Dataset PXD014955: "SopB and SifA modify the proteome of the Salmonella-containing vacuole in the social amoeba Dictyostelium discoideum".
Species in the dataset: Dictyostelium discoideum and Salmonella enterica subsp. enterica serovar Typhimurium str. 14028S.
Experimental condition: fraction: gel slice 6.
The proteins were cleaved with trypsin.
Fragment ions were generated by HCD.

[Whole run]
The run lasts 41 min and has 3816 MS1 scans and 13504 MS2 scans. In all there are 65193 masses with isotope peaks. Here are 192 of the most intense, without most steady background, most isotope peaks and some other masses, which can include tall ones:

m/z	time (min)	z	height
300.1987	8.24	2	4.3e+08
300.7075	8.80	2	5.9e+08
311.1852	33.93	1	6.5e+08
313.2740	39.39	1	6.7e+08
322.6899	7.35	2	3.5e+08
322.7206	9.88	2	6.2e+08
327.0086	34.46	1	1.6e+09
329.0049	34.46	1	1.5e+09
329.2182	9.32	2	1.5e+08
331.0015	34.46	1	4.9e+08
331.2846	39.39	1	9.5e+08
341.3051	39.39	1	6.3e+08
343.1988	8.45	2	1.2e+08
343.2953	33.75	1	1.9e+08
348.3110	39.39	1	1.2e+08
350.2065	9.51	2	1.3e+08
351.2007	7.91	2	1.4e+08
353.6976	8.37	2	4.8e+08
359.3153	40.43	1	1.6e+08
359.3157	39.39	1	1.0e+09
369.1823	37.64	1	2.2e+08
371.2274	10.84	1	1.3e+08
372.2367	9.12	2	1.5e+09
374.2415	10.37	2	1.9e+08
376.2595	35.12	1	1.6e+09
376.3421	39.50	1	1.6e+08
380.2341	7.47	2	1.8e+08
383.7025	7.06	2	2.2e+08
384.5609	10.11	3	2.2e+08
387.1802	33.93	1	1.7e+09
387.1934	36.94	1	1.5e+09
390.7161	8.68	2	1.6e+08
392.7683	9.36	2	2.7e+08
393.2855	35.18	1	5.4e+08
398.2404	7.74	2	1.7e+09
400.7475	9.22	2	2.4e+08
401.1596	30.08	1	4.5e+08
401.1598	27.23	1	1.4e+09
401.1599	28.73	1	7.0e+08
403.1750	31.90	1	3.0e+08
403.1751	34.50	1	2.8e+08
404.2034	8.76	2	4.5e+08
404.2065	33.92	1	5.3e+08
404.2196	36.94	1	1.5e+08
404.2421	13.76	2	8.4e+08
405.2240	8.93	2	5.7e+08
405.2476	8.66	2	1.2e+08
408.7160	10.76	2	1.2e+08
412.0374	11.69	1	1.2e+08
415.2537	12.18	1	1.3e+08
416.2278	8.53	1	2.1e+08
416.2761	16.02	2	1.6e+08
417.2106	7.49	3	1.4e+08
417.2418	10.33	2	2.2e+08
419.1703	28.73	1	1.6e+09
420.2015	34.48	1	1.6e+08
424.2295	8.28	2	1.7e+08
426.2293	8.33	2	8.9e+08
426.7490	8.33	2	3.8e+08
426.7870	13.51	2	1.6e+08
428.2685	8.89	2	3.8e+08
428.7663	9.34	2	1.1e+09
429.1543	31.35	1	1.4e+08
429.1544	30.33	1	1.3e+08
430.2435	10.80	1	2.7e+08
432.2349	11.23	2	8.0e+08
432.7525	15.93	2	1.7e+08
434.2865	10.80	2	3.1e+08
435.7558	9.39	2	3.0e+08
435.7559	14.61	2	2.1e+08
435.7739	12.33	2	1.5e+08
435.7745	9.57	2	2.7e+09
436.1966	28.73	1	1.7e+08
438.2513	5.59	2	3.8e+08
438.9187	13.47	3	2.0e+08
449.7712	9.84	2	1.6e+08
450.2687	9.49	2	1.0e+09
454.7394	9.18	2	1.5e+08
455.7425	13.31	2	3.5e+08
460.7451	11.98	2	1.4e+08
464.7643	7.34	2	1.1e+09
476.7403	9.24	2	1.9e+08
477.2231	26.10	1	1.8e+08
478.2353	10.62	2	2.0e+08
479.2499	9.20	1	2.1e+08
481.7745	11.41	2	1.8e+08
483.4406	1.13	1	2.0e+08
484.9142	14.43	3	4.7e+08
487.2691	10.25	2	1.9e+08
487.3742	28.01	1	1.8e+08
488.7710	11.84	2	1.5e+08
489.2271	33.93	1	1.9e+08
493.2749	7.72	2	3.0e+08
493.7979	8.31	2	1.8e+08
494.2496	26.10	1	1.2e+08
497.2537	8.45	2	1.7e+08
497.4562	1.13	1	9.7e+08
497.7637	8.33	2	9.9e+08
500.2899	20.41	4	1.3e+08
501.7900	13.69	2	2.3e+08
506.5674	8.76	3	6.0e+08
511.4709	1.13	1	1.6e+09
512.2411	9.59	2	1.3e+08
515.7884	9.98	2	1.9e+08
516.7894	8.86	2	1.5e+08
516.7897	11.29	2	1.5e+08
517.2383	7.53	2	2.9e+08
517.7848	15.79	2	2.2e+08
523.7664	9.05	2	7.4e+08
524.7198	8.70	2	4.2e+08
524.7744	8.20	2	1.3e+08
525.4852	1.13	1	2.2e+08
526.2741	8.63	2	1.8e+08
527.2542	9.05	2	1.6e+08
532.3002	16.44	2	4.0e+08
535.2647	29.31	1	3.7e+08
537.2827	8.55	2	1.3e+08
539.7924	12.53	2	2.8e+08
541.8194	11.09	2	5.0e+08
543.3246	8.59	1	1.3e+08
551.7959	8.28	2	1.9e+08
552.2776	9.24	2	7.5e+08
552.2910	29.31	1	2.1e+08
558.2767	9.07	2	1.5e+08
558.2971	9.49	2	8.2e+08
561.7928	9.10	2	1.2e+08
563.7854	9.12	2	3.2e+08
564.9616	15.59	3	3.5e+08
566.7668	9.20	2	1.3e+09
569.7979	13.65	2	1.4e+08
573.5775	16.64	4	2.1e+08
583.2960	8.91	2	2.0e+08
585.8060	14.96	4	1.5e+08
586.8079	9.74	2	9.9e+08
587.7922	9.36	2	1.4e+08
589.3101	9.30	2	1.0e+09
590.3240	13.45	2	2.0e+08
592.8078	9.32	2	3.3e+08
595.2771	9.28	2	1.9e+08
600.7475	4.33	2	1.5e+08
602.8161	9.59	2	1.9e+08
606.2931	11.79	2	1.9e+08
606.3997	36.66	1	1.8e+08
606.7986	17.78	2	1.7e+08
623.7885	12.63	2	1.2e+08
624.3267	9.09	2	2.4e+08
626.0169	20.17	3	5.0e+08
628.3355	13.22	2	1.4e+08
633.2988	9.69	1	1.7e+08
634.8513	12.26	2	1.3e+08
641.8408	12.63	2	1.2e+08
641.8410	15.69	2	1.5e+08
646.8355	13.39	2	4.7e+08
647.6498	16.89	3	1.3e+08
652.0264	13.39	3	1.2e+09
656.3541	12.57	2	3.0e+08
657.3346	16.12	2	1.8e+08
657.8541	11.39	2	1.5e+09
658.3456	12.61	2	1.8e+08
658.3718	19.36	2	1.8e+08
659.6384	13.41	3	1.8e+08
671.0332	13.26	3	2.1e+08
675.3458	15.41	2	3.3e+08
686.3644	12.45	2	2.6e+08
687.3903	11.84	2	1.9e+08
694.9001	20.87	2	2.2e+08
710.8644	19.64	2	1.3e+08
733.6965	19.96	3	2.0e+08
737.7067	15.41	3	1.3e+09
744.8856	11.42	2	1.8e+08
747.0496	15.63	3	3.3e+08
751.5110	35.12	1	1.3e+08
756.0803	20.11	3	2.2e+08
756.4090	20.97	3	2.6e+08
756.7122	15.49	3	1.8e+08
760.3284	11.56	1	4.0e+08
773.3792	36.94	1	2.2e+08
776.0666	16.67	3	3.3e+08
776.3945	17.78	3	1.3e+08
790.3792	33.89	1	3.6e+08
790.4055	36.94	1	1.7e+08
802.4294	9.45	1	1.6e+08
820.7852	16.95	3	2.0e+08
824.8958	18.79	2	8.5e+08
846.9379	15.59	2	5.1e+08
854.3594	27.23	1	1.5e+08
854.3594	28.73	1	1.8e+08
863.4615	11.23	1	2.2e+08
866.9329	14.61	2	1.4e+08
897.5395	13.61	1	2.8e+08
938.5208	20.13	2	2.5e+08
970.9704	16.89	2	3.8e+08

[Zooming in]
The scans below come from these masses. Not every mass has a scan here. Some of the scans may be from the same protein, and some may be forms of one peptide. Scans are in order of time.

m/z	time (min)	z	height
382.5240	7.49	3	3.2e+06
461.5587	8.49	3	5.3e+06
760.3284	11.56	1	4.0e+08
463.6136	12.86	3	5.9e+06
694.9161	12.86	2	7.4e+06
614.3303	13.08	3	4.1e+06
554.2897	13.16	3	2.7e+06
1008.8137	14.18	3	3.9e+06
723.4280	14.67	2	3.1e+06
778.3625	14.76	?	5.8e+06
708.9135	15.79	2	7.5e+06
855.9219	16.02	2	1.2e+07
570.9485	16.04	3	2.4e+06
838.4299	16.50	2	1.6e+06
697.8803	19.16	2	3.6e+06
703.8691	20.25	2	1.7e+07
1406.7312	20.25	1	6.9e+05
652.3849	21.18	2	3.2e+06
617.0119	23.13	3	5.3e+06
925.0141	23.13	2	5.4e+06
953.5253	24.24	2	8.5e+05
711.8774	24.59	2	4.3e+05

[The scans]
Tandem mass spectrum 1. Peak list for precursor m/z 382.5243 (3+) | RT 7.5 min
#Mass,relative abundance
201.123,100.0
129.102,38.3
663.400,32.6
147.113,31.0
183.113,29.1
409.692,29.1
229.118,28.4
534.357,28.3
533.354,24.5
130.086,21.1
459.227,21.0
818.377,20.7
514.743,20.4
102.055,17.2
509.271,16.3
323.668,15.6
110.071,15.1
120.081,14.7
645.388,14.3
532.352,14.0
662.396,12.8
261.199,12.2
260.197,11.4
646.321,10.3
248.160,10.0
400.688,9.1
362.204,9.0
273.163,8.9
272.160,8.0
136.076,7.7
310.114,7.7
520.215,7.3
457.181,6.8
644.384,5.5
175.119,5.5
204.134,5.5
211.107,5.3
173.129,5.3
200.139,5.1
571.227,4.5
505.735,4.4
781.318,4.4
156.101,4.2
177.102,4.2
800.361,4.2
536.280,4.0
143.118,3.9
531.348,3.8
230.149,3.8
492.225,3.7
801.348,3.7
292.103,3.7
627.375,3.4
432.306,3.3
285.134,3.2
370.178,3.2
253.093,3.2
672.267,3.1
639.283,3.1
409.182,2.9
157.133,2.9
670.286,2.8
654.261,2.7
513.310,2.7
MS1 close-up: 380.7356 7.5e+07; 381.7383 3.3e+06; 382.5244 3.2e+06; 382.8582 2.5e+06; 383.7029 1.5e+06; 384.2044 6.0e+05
Candidate peptides:
1. VEVGDHFNTK: 0.99
From: Dihydrolipoyl dehydrogenase, mitochondrial (lpd, Q54EW8)
Annotated peaks:
147.11: y1
248.16: y2
362.20: y3
509.27: y4
323.67: y5++
818.38: y7
409.69: y7++
459.23: y8++
229.12: b2
129.10: y1-H2O
130.09: y1-NH3
230.15: y2-H2O
800.36: y7-H2O
801.35: y7-NH3
400.69: y7-H2O++
514.74: y9-H2O++
211.11: b2-H2O
201.12: a2
253.09: int DH
285.13: int HF
310.11: int GDH
409.18: int VGDH
457.18: int GDHF
102.06: immonium E
110.07: immonium H
120.08: immonium F

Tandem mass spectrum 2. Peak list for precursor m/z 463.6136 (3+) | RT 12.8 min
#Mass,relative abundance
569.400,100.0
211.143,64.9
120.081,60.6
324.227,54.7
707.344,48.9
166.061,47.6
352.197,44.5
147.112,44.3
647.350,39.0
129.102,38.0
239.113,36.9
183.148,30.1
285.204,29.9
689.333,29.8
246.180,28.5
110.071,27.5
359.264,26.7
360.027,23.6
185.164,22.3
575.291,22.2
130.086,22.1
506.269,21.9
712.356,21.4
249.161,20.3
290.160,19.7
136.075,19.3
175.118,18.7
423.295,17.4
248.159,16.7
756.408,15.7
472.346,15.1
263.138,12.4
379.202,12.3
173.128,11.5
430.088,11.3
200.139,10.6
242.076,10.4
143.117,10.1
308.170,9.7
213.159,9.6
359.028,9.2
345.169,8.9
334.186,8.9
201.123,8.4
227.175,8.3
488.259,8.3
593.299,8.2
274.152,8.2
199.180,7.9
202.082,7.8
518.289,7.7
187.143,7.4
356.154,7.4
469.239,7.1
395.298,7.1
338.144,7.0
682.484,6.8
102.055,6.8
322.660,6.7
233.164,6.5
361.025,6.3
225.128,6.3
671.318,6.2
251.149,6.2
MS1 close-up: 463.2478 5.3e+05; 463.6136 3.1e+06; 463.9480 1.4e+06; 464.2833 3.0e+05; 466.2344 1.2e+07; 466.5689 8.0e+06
Candidate peptides:
1. HTLPGSNLPIIVK: 0.99
From: RNA-binding region RNP-1 domain-containing protein (DDB_G0270634, Q55D63)
Annotated peaks:
147.11: y1
246.18: y2
359.26: y3
472.35: y4
569.40: y5
285.20: y5++
682.48: y6
239.11: b2
352.20: b3
225.13: b4++
506.27: b5
593.30: b6
707.34: b7
129.10: y1-H2O
130.09: y1-NH3
334.19: b3-H2O
488.26: b5-H2O
575.29: b6-H2O
689.33: b7-H2O
345.17: b7-H2O++
183.15: int LP-CO
185.16: int IV-CO
199.18: int II-CO
202.08: int SN
211.14: int LP
213.16: int IV
227.18: int II
324.23: int LPI
356.15: int PGSN
423.30: int PIIV
469.24: int PGSNL
110.07: immonium H

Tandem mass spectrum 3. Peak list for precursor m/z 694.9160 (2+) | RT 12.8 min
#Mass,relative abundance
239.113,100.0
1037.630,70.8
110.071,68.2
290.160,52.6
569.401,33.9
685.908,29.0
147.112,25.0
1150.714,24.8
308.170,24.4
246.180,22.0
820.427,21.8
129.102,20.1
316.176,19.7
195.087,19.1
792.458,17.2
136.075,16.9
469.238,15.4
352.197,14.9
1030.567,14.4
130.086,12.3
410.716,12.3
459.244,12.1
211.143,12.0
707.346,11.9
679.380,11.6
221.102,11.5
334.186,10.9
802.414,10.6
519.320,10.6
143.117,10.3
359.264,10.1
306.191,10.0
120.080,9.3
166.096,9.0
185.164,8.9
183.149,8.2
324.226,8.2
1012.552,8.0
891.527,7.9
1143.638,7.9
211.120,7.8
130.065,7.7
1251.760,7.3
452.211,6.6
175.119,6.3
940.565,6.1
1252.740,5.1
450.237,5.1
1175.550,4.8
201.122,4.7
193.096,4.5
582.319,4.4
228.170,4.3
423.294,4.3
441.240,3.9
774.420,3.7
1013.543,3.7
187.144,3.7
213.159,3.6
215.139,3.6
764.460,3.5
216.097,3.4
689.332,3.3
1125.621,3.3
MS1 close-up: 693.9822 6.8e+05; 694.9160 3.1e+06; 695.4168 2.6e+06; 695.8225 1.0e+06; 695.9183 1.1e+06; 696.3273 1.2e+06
Same neutral mass as scan 2, at another charge and at about the same time. Shared peaks include scan 2's b2, b3, b7, y1, y2, y3 and y5.
Candidate peptides:
1. HTLPGSNLPIIVK: 0.99
From: RNA-binding region RNP-1 domain-containing protein (DDB_G0270634, Q55D63)
Annotated peaks:
147.11: y1
246.18: y2
359.26: y3
569.40: y5
1037.63: y10
519.32: y10++
1150.71: y11
1251.76: y12
239.11: b2
352.20: b3
707.35: b7
820.43: b8
410.72: b8++
459.24: b9++
1030.57: b10
1143.64: b11
129.10: y1-H2O
130.09: y1-NH3
228.17: y2-H2O
221.10: b2-H2O
334.19: b3-H2O
689.33: b7-H2O
802.41: b8-H2O
450.24: b9-H2O++
1012.55: b10-H2O
1013.54: b10-NH3
211.12: a2
685.91: parent-H2O++
183.15: int LP-CO
185.16: int IV-CO
187.14: int TL-CO
211.14: int LP
213.16: int IV
215.14: int TL
324.23: int LPI
423.29: int PIIV
469.24: int PGSNL
110.07: immonium H

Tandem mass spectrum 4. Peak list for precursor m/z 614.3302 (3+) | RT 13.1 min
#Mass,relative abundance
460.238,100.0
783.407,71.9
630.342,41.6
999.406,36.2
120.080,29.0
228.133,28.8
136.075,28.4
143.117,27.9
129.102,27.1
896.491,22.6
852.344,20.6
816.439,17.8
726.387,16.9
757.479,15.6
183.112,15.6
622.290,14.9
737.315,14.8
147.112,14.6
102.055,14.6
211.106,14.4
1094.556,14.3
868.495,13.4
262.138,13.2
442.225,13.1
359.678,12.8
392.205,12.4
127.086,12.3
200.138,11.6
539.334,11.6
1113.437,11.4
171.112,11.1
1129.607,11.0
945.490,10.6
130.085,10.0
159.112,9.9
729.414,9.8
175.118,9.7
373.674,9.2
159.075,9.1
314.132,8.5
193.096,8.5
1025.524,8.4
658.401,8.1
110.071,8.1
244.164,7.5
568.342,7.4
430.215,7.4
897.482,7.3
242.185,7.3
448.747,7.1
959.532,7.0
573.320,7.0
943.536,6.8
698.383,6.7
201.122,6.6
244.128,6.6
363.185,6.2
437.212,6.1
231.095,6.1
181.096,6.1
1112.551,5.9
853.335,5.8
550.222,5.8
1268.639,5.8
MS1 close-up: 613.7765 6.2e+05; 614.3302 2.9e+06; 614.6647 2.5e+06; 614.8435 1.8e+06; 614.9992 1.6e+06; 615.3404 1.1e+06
Candidate peptides:
1. RPNTSGLGLESVGIPTDK: 0.99
From: Dihydrolipoyl dehydrogenase, mitochondrial (lpd, Q54EW8)
Annotated peaks:
147.11: y1
262.14: y2
363.19: y3
460.24: y4
573.32: y5
630.34: y6
729.41: y7
816.44: y8
945.49: y9
726.39: b7
783.41: b8
392.21: b8++
896.49: b9
448.75: b9++
1025.52: b10
1112.55: b11
1268.64: b13
129.10: y1-H2O
130.09: y1-NH3
244.13: y2-H2O
442.23: y4-H2O
1094.56: b11-H2O
868.50: a9
143.12: int GL-CO
171.11: int GL
228.13: int GLG
314.13: int PTD
102.06: immonium E

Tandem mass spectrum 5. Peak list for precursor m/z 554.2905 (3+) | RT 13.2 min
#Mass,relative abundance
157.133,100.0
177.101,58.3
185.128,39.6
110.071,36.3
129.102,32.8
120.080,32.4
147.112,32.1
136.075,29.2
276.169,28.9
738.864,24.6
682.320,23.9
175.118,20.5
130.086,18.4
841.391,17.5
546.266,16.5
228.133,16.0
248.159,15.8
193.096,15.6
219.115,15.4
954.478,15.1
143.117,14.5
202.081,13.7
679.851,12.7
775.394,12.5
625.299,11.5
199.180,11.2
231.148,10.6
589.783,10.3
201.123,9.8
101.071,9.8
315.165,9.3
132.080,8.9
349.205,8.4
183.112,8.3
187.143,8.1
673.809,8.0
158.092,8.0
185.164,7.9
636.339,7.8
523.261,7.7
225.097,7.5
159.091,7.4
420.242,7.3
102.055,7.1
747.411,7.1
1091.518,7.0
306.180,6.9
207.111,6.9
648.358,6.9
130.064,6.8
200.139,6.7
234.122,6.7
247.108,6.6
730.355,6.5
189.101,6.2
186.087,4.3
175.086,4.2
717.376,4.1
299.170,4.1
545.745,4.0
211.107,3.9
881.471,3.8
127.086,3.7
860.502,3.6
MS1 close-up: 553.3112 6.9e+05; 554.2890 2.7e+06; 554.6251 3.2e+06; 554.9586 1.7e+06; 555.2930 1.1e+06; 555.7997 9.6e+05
Candidate peptides:
1. ALLNASHLYEEATTK: 0.99
From: Dihydrolipoyl dehydrogenase, mitochondrial (lpd, Q54EW8)
Annotated peaks:
147.11: y1
248.16: y2
349.21: y3
420.24: y4
841.39: y7
954.48: y8
1091.52: y9
546.27: y9++
589.78: y10++
625.30: y11++
682.32: y12++
738.86: y13++
185.13: b2
129.10: y1-H2O
130.09: y1-NH3
673.81: y12-NH3++
730.36: y13-NH3++
157.13: a2
158.09: int NA-CO
186.09: int NA
200.14: int LN-CO
225.10: int SH
228.13: int LN
299.17: int LNA
102.06: immonium E
110.07: immonium H
136.08: immonium Y

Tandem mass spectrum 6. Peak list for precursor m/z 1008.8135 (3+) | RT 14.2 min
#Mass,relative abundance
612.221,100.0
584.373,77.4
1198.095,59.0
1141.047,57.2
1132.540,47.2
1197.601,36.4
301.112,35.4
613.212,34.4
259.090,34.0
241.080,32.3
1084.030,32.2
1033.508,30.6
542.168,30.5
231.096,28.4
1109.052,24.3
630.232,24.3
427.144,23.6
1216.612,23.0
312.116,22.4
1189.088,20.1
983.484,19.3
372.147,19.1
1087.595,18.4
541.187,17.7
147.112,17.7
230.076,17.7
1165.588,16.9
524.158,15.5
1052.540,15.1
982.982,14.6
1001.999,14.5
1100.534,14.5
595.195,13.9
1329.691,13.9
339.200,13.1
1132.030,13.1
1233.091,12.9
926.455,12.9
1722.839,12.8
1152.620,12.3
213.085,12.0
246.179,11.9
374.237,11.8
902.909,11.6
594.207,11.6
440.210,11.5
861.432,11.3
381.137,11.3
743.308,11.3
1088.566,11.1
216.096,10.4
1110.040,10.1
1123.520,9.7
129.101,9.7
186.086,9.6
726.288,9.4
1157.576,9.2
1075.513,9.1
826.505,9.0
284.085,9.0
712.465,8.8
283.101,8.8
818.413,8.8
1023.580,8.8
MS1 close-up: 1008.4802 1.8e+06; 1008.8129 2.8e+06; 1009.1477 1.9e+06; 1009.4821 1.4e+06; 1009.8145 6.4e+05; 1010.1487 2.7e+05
Candidate peptides:
1. EEADNALNTTNESGTFLENM(ox)NKPLQVK isolated at M+1: 0.99
From: RNA-binding region RNP-1 domain-containing protein (DDB_G0270634, Q55D63)
Annotated peaks:
147.11: y1
246.18: y2
374.24: y3
584.37: y5
712.47: y6
826.51: y7
1087.60: y9
1216.61: y10
1329.69: y11
861.43: y15++
982.98: y17++
1033.51: y18++
1084.03: y19++
1141.05: y20++
1197.60: y21++
259.09: b2
630.23: b6
743.31: b7
129.10: y1-H2O
1023.58: y9-CH4SO
1152.62: y10-CH4SO
1075.51: y19-NH3++
1109.05: y20-CH4SO++
1132.03: y20-H2O++
1132.54: y20-NH3++
1165.59: y21-CH4SO++
1189.09: y21-NH3++
241.08: b2-H2O
312.12: b3-H2O
427.14: b4-H2O
541.19: b5-H2O
542.17: b5-NH3
612.22: b6-H2O
613.21: b6-NH3
726.29: b7-NH3
231.10: a2
186.09: int NA
216.10: int NT
230.08: int DN
301.11: int ADN
339.20: int PLQ
372.15: int ADNA
983.48: y17++ isotope
1198.10: y21++ isotope

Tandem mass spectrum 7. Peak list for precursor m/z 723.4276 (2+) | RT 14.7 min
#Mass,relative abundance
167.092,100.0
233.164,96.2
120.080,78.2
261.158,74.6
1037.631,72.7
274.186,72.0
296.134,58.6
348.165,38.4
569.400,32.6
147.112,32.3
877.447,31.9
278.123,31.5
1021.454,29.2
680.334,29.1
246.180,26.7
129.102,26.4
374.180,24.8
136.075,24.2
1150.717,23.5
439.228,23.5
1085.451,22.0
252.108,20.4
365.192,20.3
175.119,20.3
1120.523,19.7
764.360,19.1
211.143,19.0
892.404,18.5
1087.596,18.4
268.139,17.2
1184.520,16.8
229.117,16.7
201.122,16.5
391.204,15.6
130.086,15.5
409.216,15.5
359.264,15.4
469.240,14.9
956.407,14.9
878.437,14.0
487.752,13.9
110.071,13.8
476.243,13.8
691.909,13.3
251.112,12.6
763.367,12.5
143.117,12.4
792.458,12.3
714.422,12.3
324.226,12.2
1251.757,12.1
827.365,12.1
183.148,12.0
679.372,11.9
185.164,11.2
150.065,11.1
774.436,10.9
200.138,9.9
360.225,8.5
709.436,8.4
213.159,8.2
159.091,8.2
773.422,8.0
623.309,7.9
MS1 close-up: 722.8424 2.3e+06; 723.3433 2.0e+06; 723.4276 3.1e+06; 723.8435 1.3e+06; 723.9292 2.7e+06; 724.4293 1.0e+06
Relative to scan 2, this peptide measures about 57.02 Da heavier. The peaks in common include scan 2's y1, y2, y3 and y5. Shifted by that mass: scan 2's b2 to 296.13, b3 to 409.22, b7 to 764.36.
Candidate peptides:
1. H(cam)TLPGSNLPIIVK: 0.70
2. (cam)-HTLPGSNLPIIVK: 0.20
The doubt is over which residue is modified.
From: RNA-binding region RNP-1 domain-containing protein (DDB_G0270634, Q55D63)
Annotated peaks under the best match:
147.11: y1
246.18: y2
359.26: y3
569.40: y5
1037.63: y10
1150.72: y11
1251.76: y12
296.13: b2
409.22: b3
764.36: b7
877.45: b8
439.23: b8++
487.75: b9++
129.10: y1-H2O
130.09: y1-NH3
278.12: b2-H2O
391.20: b3-H2O
167.09: a1
268.14: a2
714.42: parent-H2O++
183.15: int LP-CO
185.16: int IV-CO
211.14: int LP
213.16: int IV
324.23: int LPI
469.24: int PGSNL
110.07: immonium H

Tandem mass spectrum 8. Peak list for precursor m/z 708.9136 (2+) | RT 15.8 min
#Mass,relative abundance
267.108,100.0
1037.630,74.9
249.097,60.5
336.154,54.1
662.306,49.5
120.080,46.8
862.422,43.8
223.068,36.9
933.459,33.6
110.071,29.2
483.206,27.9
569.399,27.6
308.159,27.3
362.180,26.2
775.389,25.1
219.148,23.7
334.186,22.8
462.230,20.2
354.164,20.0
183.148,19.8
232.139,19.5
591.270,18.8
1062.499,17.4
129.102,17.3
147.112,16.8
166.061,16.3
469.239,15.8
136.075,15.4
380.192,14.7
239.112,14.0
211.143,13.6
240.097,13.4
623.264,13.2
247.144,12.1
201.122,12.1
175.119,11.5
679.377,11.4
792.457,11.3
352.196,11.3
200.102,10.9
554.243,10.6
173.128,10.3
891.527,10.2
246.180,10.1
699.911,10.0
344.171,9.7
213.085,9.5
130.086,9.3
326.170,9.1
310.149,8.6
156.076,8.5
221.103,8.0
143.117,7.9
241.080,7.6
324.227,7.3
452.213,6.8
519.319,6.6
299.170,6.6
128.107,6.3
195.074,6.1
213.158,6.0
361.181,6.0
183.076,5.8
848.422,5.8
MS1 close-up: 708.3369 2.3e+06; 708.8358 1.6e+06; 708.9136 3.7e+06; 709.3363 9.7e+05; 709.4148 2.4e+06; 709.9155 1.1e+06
Compared with scan 2, this peptide measures about 27.99 Da heavier. Shared peaks include that scan's y1, y2 and y5. Moved by the same mass: scan 2's b2 to 267.11, b3 to 380.19.
Candidate peptides:
1. (fo)-HTLPGSNLPIIVK: 0.85
From: RNA-binding region RNP-1 domain-containing protein (DDB_G0270634, Q55D63)
Annotated peaks:
147.11: y1
246.18: y2
569.40: y5
1037.63: y10
519.32: y10++
166.06: b1
267.11: b2
380.19: b3
848.42: b8
129.10: y1-H2O
130.09: y1-NH3
249.10: b2-H2O
362.18: b3-H2O
239.11: a2
352.20: a3
699.91: parent-H2O++
324.23: int LPI
469.24: int PGSNL
110.07: immonium H

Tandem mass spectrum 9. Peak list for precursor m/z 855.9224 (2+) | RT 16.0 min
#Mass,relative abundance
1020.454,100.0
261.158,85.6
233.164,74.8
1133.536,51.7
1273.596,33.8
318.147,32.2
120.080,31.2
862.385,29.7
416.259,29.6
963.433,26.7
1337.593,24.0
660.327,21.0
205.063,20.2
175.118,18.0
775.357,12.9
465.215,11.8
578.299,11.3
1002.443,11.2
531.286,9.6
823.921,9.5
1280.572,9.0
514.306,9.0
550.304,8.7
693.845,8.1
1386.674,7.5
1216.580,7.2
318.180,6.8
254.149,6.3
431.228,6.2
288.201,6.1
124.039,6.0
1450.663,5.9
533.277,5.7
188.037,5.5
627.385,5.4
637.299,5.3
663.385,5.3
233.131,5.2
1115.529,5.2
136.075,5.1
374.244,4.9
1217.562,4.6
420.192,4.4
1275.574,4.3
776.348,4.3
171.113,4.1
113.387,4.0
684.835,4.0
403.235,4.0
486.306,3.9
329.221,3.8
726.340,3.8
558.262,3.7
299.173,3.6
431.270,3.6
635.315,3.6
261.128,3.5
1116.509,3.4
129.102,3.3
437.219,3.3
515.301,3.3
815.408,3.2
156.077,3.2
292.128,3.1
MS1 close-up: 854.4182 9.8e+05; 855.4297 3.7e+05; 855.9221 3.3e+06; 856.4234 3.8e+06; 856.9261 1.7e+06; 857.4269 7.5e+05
Candidate peptides:
1. LFIGM(ox)LGTSDEDQIR: 0.99
From: RNA-binding region RNP-1 domain-containing protein (DDB_G0270634, Q55D63)
Annotated peaks:
175.12: y1
288.20: y2
416.26: y3
531.29: y4
660.33: y5
775.36: y6
862.39: y7
963.43: y8
1020.45: y9
1133.54: y10
1280.57: y11
1337.59: y12
261.16: b2
374.24: b3
578.30: b5
1002.44: y9-H2O
1115.53: y10-H2O
1116.51: y10-NH3
558.26: y10-H2O++
1216.58: y11-CH4SO
1273.60: y12-CH4SO
1386.67: y13-CH4SO
627.39: b6-CH4SO
233.16: a2
550.30: a5
823.92: parent-CH4SO++
171.11: int IG
205.06: int GM(ox)
233.13: int M(ox)L-CO
261.13: int M(ox)L
318.15: int IGM(ox)
318.18: int FIG
431.23: int IGM(ox)L
465.22: int FIGM(ox)
120.08: immonium F

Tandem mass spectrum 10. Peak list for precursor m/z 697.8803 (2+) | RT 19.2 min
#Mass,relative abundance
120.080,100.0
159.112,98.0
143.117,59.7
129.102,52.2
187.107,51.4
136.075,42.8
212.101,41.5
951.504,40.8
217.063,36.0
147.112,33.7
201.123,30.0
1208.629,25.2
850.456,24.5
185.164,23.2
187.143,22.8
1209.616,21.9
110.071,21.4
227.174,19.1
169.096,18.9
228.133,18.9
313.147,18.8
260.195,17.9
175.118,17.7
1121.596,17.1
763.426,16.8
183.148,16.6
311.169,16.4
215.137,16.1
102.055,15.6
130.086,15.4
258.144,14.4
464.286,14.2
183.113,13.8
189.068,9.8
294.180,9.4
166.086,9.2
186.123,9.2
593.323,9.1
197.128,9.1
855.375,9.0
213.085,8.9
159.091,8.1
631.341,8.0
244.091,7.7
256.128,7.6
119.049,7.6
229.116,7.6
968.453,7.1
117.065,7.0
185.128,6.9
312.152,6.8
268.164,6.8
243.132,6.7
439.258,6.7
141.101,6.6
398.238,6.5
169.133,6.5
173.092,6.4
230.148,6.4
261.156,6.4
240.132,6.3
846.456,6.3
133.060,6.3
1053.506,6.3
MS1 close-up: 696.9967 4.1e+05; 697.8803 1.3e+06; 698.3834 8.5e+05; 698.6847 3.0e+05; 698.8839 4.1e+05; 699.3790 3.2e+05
Candidate peptides:
1. SVSGLTSGIEGLFK: 0.99
From: Dihydrolipoyl dehydrogenase, mitochondrial (lpd, Q54EW8)
Annotated peaks:
147.11: y1
294.18: y2
464.29: y4
593.32: y5
763.43: y7
850.46: y8
951.50: y9
1121.60: y11
1208.63: y12
187.11: b2
129.10: y1-H2O
130.09: y1-NH3
169.10: b2-H2O
256.13: b3-H2O
313.15: b4-H2O
159.11: a2
240.13: int SGL-H2O
258.14: int SGL
102.06: immonium E
120.08: immonium F

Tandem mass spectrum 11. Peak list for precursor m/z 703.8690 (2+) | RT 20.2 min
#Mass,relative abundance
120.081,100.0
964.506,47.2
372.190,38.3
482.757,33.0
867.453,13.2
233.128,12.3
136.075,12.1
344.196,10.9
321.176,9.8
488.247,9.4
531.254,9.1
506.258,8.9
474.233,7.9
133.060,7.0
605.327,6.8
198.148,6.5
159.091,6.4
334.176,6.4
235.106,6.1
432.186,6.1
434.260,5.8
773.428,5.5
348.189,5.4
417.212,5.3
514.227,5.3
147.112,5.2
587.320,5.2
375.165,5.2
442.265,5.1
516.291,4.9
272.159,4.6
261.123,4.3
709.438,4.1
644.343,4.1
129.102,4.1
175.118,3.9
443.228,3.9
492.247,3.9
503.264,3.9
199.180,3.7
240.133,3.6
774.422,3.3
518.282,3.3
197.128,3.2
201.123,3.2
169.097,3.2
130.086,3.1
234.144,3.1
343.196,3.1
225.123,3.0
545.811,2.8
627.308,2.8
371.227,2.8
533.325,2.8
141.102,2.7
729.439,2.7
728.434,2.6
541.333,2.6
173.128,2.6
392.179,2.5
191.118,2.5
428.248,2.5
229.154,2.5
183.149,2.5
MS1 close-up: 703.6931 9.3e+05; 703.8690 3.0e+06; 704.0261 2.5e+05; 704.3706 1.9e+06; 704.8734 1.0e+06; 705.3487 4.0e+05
Candidate peptides:
1. (pyro)-QLFAPYGNVISSK: 0.99
From: RNA-binding region RNP-1 domain-containing protein (DDB_G0270634, Q55D63)
Annotated peaks:
147.11: y1
234.14: y2
321.18: y3
434.26: y4
533.33: y5
867.45: y8
964.51: y9
482.76: y9++
225.12: b2
372.19: b3
443.23: b4
129.10: y1-H2O
130.09: y1-NH3
197.13: a2
344.20: a3
141.10: int AP-CO
169.10: int AP
173.13: int IS-CO
201.12: int IS
233.13: int PY-CO
261.12: int PY
432.19: int PYGN
531.25: int PYGNV
644.34: int PYGNVI
120.08: immonium F
136.08: immonium Y

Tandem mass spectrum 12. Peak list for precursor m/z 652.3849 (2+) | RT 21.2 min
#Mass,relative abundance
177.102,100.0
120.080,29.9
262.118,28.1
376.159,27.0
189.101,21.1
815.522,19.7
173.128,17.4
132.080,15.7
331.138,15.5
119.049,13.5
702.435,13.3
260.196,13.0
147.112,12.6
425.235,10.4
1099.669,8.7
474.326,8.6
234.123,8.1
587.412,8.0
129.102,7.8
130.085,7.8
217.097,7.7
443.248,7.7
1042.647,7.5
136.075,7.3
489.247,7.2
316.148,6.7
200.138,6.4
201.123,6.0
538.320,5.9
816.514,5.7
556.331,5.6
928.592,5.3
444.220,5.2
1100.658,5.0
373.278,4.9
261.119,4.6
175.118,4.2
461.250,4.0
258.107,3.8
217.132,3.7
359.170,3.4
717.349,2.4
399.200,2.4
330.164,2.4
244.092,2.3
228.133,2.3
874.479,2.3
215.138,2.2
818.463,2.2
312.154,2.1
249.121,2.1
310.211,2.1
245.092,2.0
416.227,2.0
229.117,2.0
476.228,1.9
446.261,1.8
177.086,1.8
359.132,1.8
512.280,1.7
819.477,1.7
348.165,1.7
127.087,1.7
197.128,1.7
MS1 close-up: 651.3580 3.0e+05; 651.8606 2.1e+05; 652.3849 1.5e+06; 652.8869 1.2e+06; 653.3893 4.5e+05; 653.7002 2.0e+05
Candidate peptides:
1. (cam)-FGNILDITIIK: 0.85
From: RNA-binding region RNP-1 domain-containing protein (DDB_G0270634, Q55D63)
Annotated peaks:
147.11: y1
260.20: y2
373.28: y3
474.33: y4
587.41: y5
702.44: y6
815.52: y7
1042.65: y9
1099.67: y10
262.12: b2
376.16: b3
489.25: b4
717.35: b6
129.10: y1-H2O
130.09: y1-NH3
359.13: b3-NH3
177.10: a1
234.12: a2
348.17: a3
461.25: a4
197.13: int IT-H2O
200.14: int NI-CO
201.12: int LD-CO
215.14: int IT
228.13: int NI
229.12: int LD
312.15: int DIT-H2O
330.16: int DIT
443.25: int LDIT
120.08: immonium F

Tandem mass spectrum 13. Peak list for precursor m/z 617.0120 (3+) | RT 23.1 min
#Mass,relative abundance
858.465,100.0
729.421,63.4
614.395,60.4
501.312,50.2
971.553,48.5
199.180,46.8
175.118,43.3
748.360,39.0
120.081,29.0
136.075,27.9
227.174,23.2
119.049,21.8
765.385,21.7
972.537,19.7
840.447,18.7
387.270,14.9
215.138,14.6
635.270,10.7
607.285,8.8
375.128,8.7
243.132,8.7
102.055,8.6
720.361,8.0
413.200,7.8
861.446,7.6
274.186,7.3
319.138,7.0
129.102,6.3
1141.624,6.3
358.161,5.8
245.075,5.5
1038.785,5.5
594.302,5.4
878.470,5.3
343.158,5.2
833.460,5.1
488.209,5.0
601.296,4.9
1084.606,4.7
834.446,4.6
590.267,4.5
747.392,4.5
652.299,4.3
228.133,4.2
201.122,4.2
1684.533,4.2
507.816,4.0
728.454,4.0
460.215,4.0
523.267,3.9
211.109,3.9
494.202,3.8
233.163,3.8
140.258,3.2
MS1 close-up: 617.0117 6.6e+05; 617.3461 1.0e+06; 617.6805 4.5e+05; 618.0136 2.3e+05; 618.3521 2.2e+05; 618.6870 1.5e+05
Candidate peptides:
1. ILFGNYGIIEDLNIVR: 0.99
From: RNA-binding region RNP-1 domain-containing protein (DDB_G0270634, Q55D63)
Annotated peaks:
175.12: y1
274.19: y2
387.27: y3
501.31: y4
614.40: y5
729.42: y6
858.47: y7
971.55: y8
227.17: b2
765.39: b7
878.47: b8
840.45: y7-H2O
748.36: b7-NH3
861.45: b8-NH3
199.18: a2
215.14: int IE-CO
228.13: int LN
243.13: int IE
245.08: int ED
319.14: int FGN
343.16: int DLN
358.16: int IED
102.06: immonium E
120.08: immonium F
136.08: immonium Y

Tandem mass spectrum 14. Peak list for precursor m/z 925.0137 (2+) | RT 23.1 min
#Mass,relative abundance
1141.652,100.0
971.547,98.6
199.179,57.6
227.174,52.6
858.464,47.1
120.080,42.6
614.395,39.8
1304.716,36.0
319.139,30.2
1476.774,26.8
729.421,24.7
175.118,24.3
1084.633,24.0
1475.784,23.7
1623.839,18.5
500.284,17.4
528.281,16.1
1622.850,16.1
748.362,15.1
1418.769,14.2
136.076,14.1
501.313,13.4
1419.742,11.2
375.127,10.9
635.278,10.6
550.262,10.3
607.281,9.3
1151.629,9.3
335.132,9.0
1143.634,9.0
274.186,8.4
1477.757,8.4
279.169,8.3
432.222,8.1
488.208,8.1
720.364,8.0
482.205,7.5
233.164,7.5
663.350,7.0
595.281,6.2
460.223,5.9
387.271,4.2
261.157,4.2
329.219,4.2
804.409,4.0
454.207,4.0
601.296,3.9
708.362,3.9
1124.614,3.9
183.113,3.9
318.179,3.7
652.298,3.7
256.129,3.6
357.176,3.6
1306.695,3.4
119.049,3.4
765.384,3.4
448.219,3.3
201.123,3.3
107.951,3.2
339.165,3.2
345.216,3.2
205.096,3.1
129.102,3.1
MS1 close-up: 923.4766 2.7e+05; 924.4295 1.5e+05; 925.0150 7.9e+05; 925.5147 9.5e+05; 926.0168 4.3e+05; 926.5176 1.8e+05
Same neutral mass as scan 13, in a different charge state and at about the same time. The peaks in common include scan 13's y1, y2, y3, y4, y5, y6, y7 and y8.
Candidate peptides:
1. ILFGNYGIIEDLNIVR: 0.99
From: RNA-binding region RNP-1 domain-containing protein (DDB_G0270634, Q55D63)
Annotated peaks:
175.12: y1
274.19: y2
387.27: y3
501.31: y4
614.40: y5
729.42: y6
858.46: y7
971.55: y8
1084.63: y9
1141.65: y10
1304.72: y11
1418.77: y12
1475.78: y13
1622.85: y14
227.17: b2
708.36: b6
765.38: b7
528.28: b5-NH3
748.36: b7-NH3
199.18: a2
205.10: int FG
233.16: int LF-CO
261.16: int LF
318.18: int LFG
319.14: int FGN
335.13: int GNY
432.22: int LFGN
448.22: int NYGI
120.08: immonium F
136.08: immonium Y
1476.77: y13 isotope

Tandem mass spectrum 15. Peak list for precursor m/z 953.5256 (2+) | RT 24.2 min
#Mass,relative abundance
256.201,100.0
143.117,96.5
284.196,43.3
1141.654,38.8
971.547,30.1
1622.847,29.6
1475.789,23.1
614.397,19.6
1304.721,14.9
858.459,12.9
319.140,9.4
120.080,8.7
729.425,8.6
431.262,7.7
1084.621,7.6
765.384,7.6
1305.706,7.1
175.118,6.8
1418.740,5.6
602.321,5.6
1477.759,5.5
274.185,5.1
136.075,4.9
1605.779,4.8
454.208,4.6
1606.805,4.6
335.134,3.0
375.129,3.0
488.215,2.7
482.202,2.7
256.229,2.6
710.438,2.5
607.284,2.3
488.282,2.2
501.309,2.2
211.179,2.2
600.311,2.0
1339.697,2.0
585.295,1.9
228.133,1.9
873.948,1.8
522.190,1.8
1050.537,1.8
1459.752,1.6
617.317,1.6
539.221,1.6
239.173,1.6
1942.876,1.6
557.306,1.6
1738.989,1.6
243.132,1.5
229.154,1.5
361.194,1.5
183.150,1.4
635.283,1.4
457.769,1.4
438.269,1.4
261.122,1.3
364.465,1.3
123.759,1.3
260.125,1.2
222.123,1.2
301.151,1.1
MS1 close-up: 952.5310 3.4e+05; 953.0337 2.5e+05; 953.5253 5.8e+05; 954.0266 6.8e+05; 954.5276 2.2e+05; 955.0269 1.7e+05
Against scan 13, this peptide measures about 57.02 Da heavier. The peaks in common include that scan's y1, y2, y4, y5, y6, y7 and y8. Moved by the same mass: scan 13's b2 to 284.20.
Candidate peptides:
1. (cam)-ILFGNYGIIEDLNIVR: 0.65
From: RNA-binding region RNP-1 domain-containing protein (DDB_G0270634, Q55D63), if the peptide is right
Annotated peaks:
175.12: y1
274.19: y2
501.31: y4
614.40: y5
729.43: y6
858.46: y7
971.55: y8
1084.62: y9
1141.65: y10
1304.72: y11
1418.74: y12
1475.79: y13
1622.85: y14
284.20: b2
431.26: b3
488.28: b4
602.32: b5
765.38: b6
585.30: b5-NH3
143.12: a1
256.20: a2
228.13: int LN
243.13: int IE
319.14: int FGN
335.13: int GNY
482.20: int FGNY
120.08: immonium F
136.08: immonium Y

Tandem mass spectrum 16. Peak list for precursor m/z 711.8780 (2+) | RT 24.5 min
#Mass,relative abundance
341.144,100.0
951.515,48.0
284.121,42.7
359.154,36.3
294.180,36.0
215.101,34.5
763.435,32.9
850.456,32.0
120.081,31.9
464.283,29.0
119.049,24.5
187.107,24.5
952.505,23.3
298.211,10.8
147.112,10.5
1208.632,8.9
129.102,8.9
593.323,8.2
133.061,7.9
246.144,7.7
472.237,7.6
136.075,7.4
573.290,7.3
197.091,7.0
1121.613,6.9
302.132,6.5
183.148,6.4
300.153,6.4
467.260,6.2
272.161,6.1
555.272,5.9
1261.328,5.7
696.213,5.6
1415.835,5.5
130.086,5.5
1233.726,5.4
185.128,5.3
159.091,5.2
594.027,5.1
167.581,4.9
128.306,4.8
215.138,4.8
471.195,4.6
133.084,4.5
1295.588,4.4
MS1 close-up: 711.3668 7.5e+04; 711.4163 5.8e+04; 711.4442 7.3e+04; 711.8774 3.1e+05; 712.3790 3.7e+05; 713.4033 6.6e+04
Against scan 10, this peptide measures about 28.00 Da heavier. The peaks in common include scan 10's y2, y4, y5, y7, y8, y9, y11 and y12. Moved by the same mass: that scan's b2 to 215.10.
Candidate peptides:
1. (fo)-SVSGLTSGIEGLFK: 0.85
From: Dihydrolipoyl dehydrogenase, mitochondrial (lpd, Q54EW8)
Annotated peaks:
147.11: y1
294.18: y2
464.28: y4
593.32: y5
763.44: y7
850.46: y8
951.52: y9
1121.61: y11
1208.63: y12
215.10: b2
302.13: b3
359.15: b4
472.24: b5
573.29: b6
129.10: y1-H2O
130.09: y1-NH3
467.26: y9-H2O++
197.09: b2-H2O
284.12: b3-H2O
341.14: b4-H2O
555.27: b6-H2O
187.11: a2
215.14: int LT
300.15: int GIE
120.08: immonium F

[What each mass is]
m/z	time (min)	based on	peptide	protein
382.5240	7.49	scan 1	VEVGDHFNTK	lpd
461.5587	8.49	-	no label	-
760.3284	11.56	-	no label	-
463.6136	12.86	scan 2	HTLPGSNLPIIVK	RNA-binding region RNP-1 domain-containing protein (Q55D63)
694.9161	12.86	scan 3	HTLPGSNLPIIVK	RNA-binding region RNP-1 domain-containing protein (Q55D63)
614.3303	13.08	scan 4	RPNTSGLGLESVGIPTDK	lpd
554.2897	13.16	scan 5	ALLNASHLYEEATTK	lpd
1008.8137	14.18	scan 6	EEADNALNTTNESGTFLENM(ox)NKPLQVK isolated at M+1	RNA-binding region RNP-1 domain-containing protein (Q55D63)
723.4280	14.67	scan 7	H(cam)TLPGSNLPIIVK (site uncertain)	RNA-binding region RNP-1 domain-containing protein (Q55D63)
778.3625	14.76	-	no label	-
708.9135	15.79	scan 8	(fo)-HTLPGSNLPIIVK	RNA-binding region RNP-1 domain-containing protein (Q55D63)
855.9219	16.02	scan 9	LFIGM(ox)LGTSDEDQIR	RNA-binding region RNP-1 domain-containing protein (Q55D63)
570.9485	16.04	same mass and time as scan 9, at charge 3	LFIGM(ox)LGTSDEDQIR	RNA-binding region RNP-1 domain-containing protein (Q55D63)
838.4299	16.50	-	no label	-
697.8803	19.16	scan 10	SVSGLTSGIEGLFK	lpd
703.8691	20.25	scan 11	(pyro)-QLFAPYGNVISSK	RNA-binding region RNP-1 domain-containing protein (Q55D63)
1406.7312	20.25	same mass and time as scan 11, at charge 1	(pyro)-QLFAPYGNVISSK	RNA-binding region RNP-1 domain-containing protein (Q55D63)
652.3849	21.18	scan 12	(cam)-FGNILDITIIK	RNA-binding region RNP-1 domain-containing protein (Q55D63)
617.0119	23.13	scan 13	ILFGNYGIIEDLNIVR	RNA-binding region RNP-1 domain-containing protein (Q55D63)
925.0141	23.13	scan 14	ILFGNYGIIEDLNIVR	RNA-binding region RNP-1 domain-containing protein (Q55D63)
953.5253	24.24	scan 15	(cam)-ILFGNYGIIEDLNIVR (uncertain)	RNA-binding region RNP-1 domain-containing protein (Q55D63), if the peptide is right
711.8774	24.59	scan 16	(fo)-SVSGLTSGIEGLFK	lpd

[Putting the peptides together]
- Scans 1, 4, 5, 10 and 16: 4 peptides of Dihydrolipoyl dehydrogenase, mitochondrial (lpd, Q54EW8). These scans cover residues 71-85, 110-123, 296-313 and 317-326 of its 488 residues.
- Scans 2, 3, 6, 7, 8, 9, 11, 12, 13 and 14: 6 peptides of RNA-binding region RNP-1 domain-containing protein (DDB_G0270634, Q55D63). These scans cover residues 41-51, 70-96, 109-139, 170-182 and 305-317 of its 368 residues. Scan 15 may belong here too.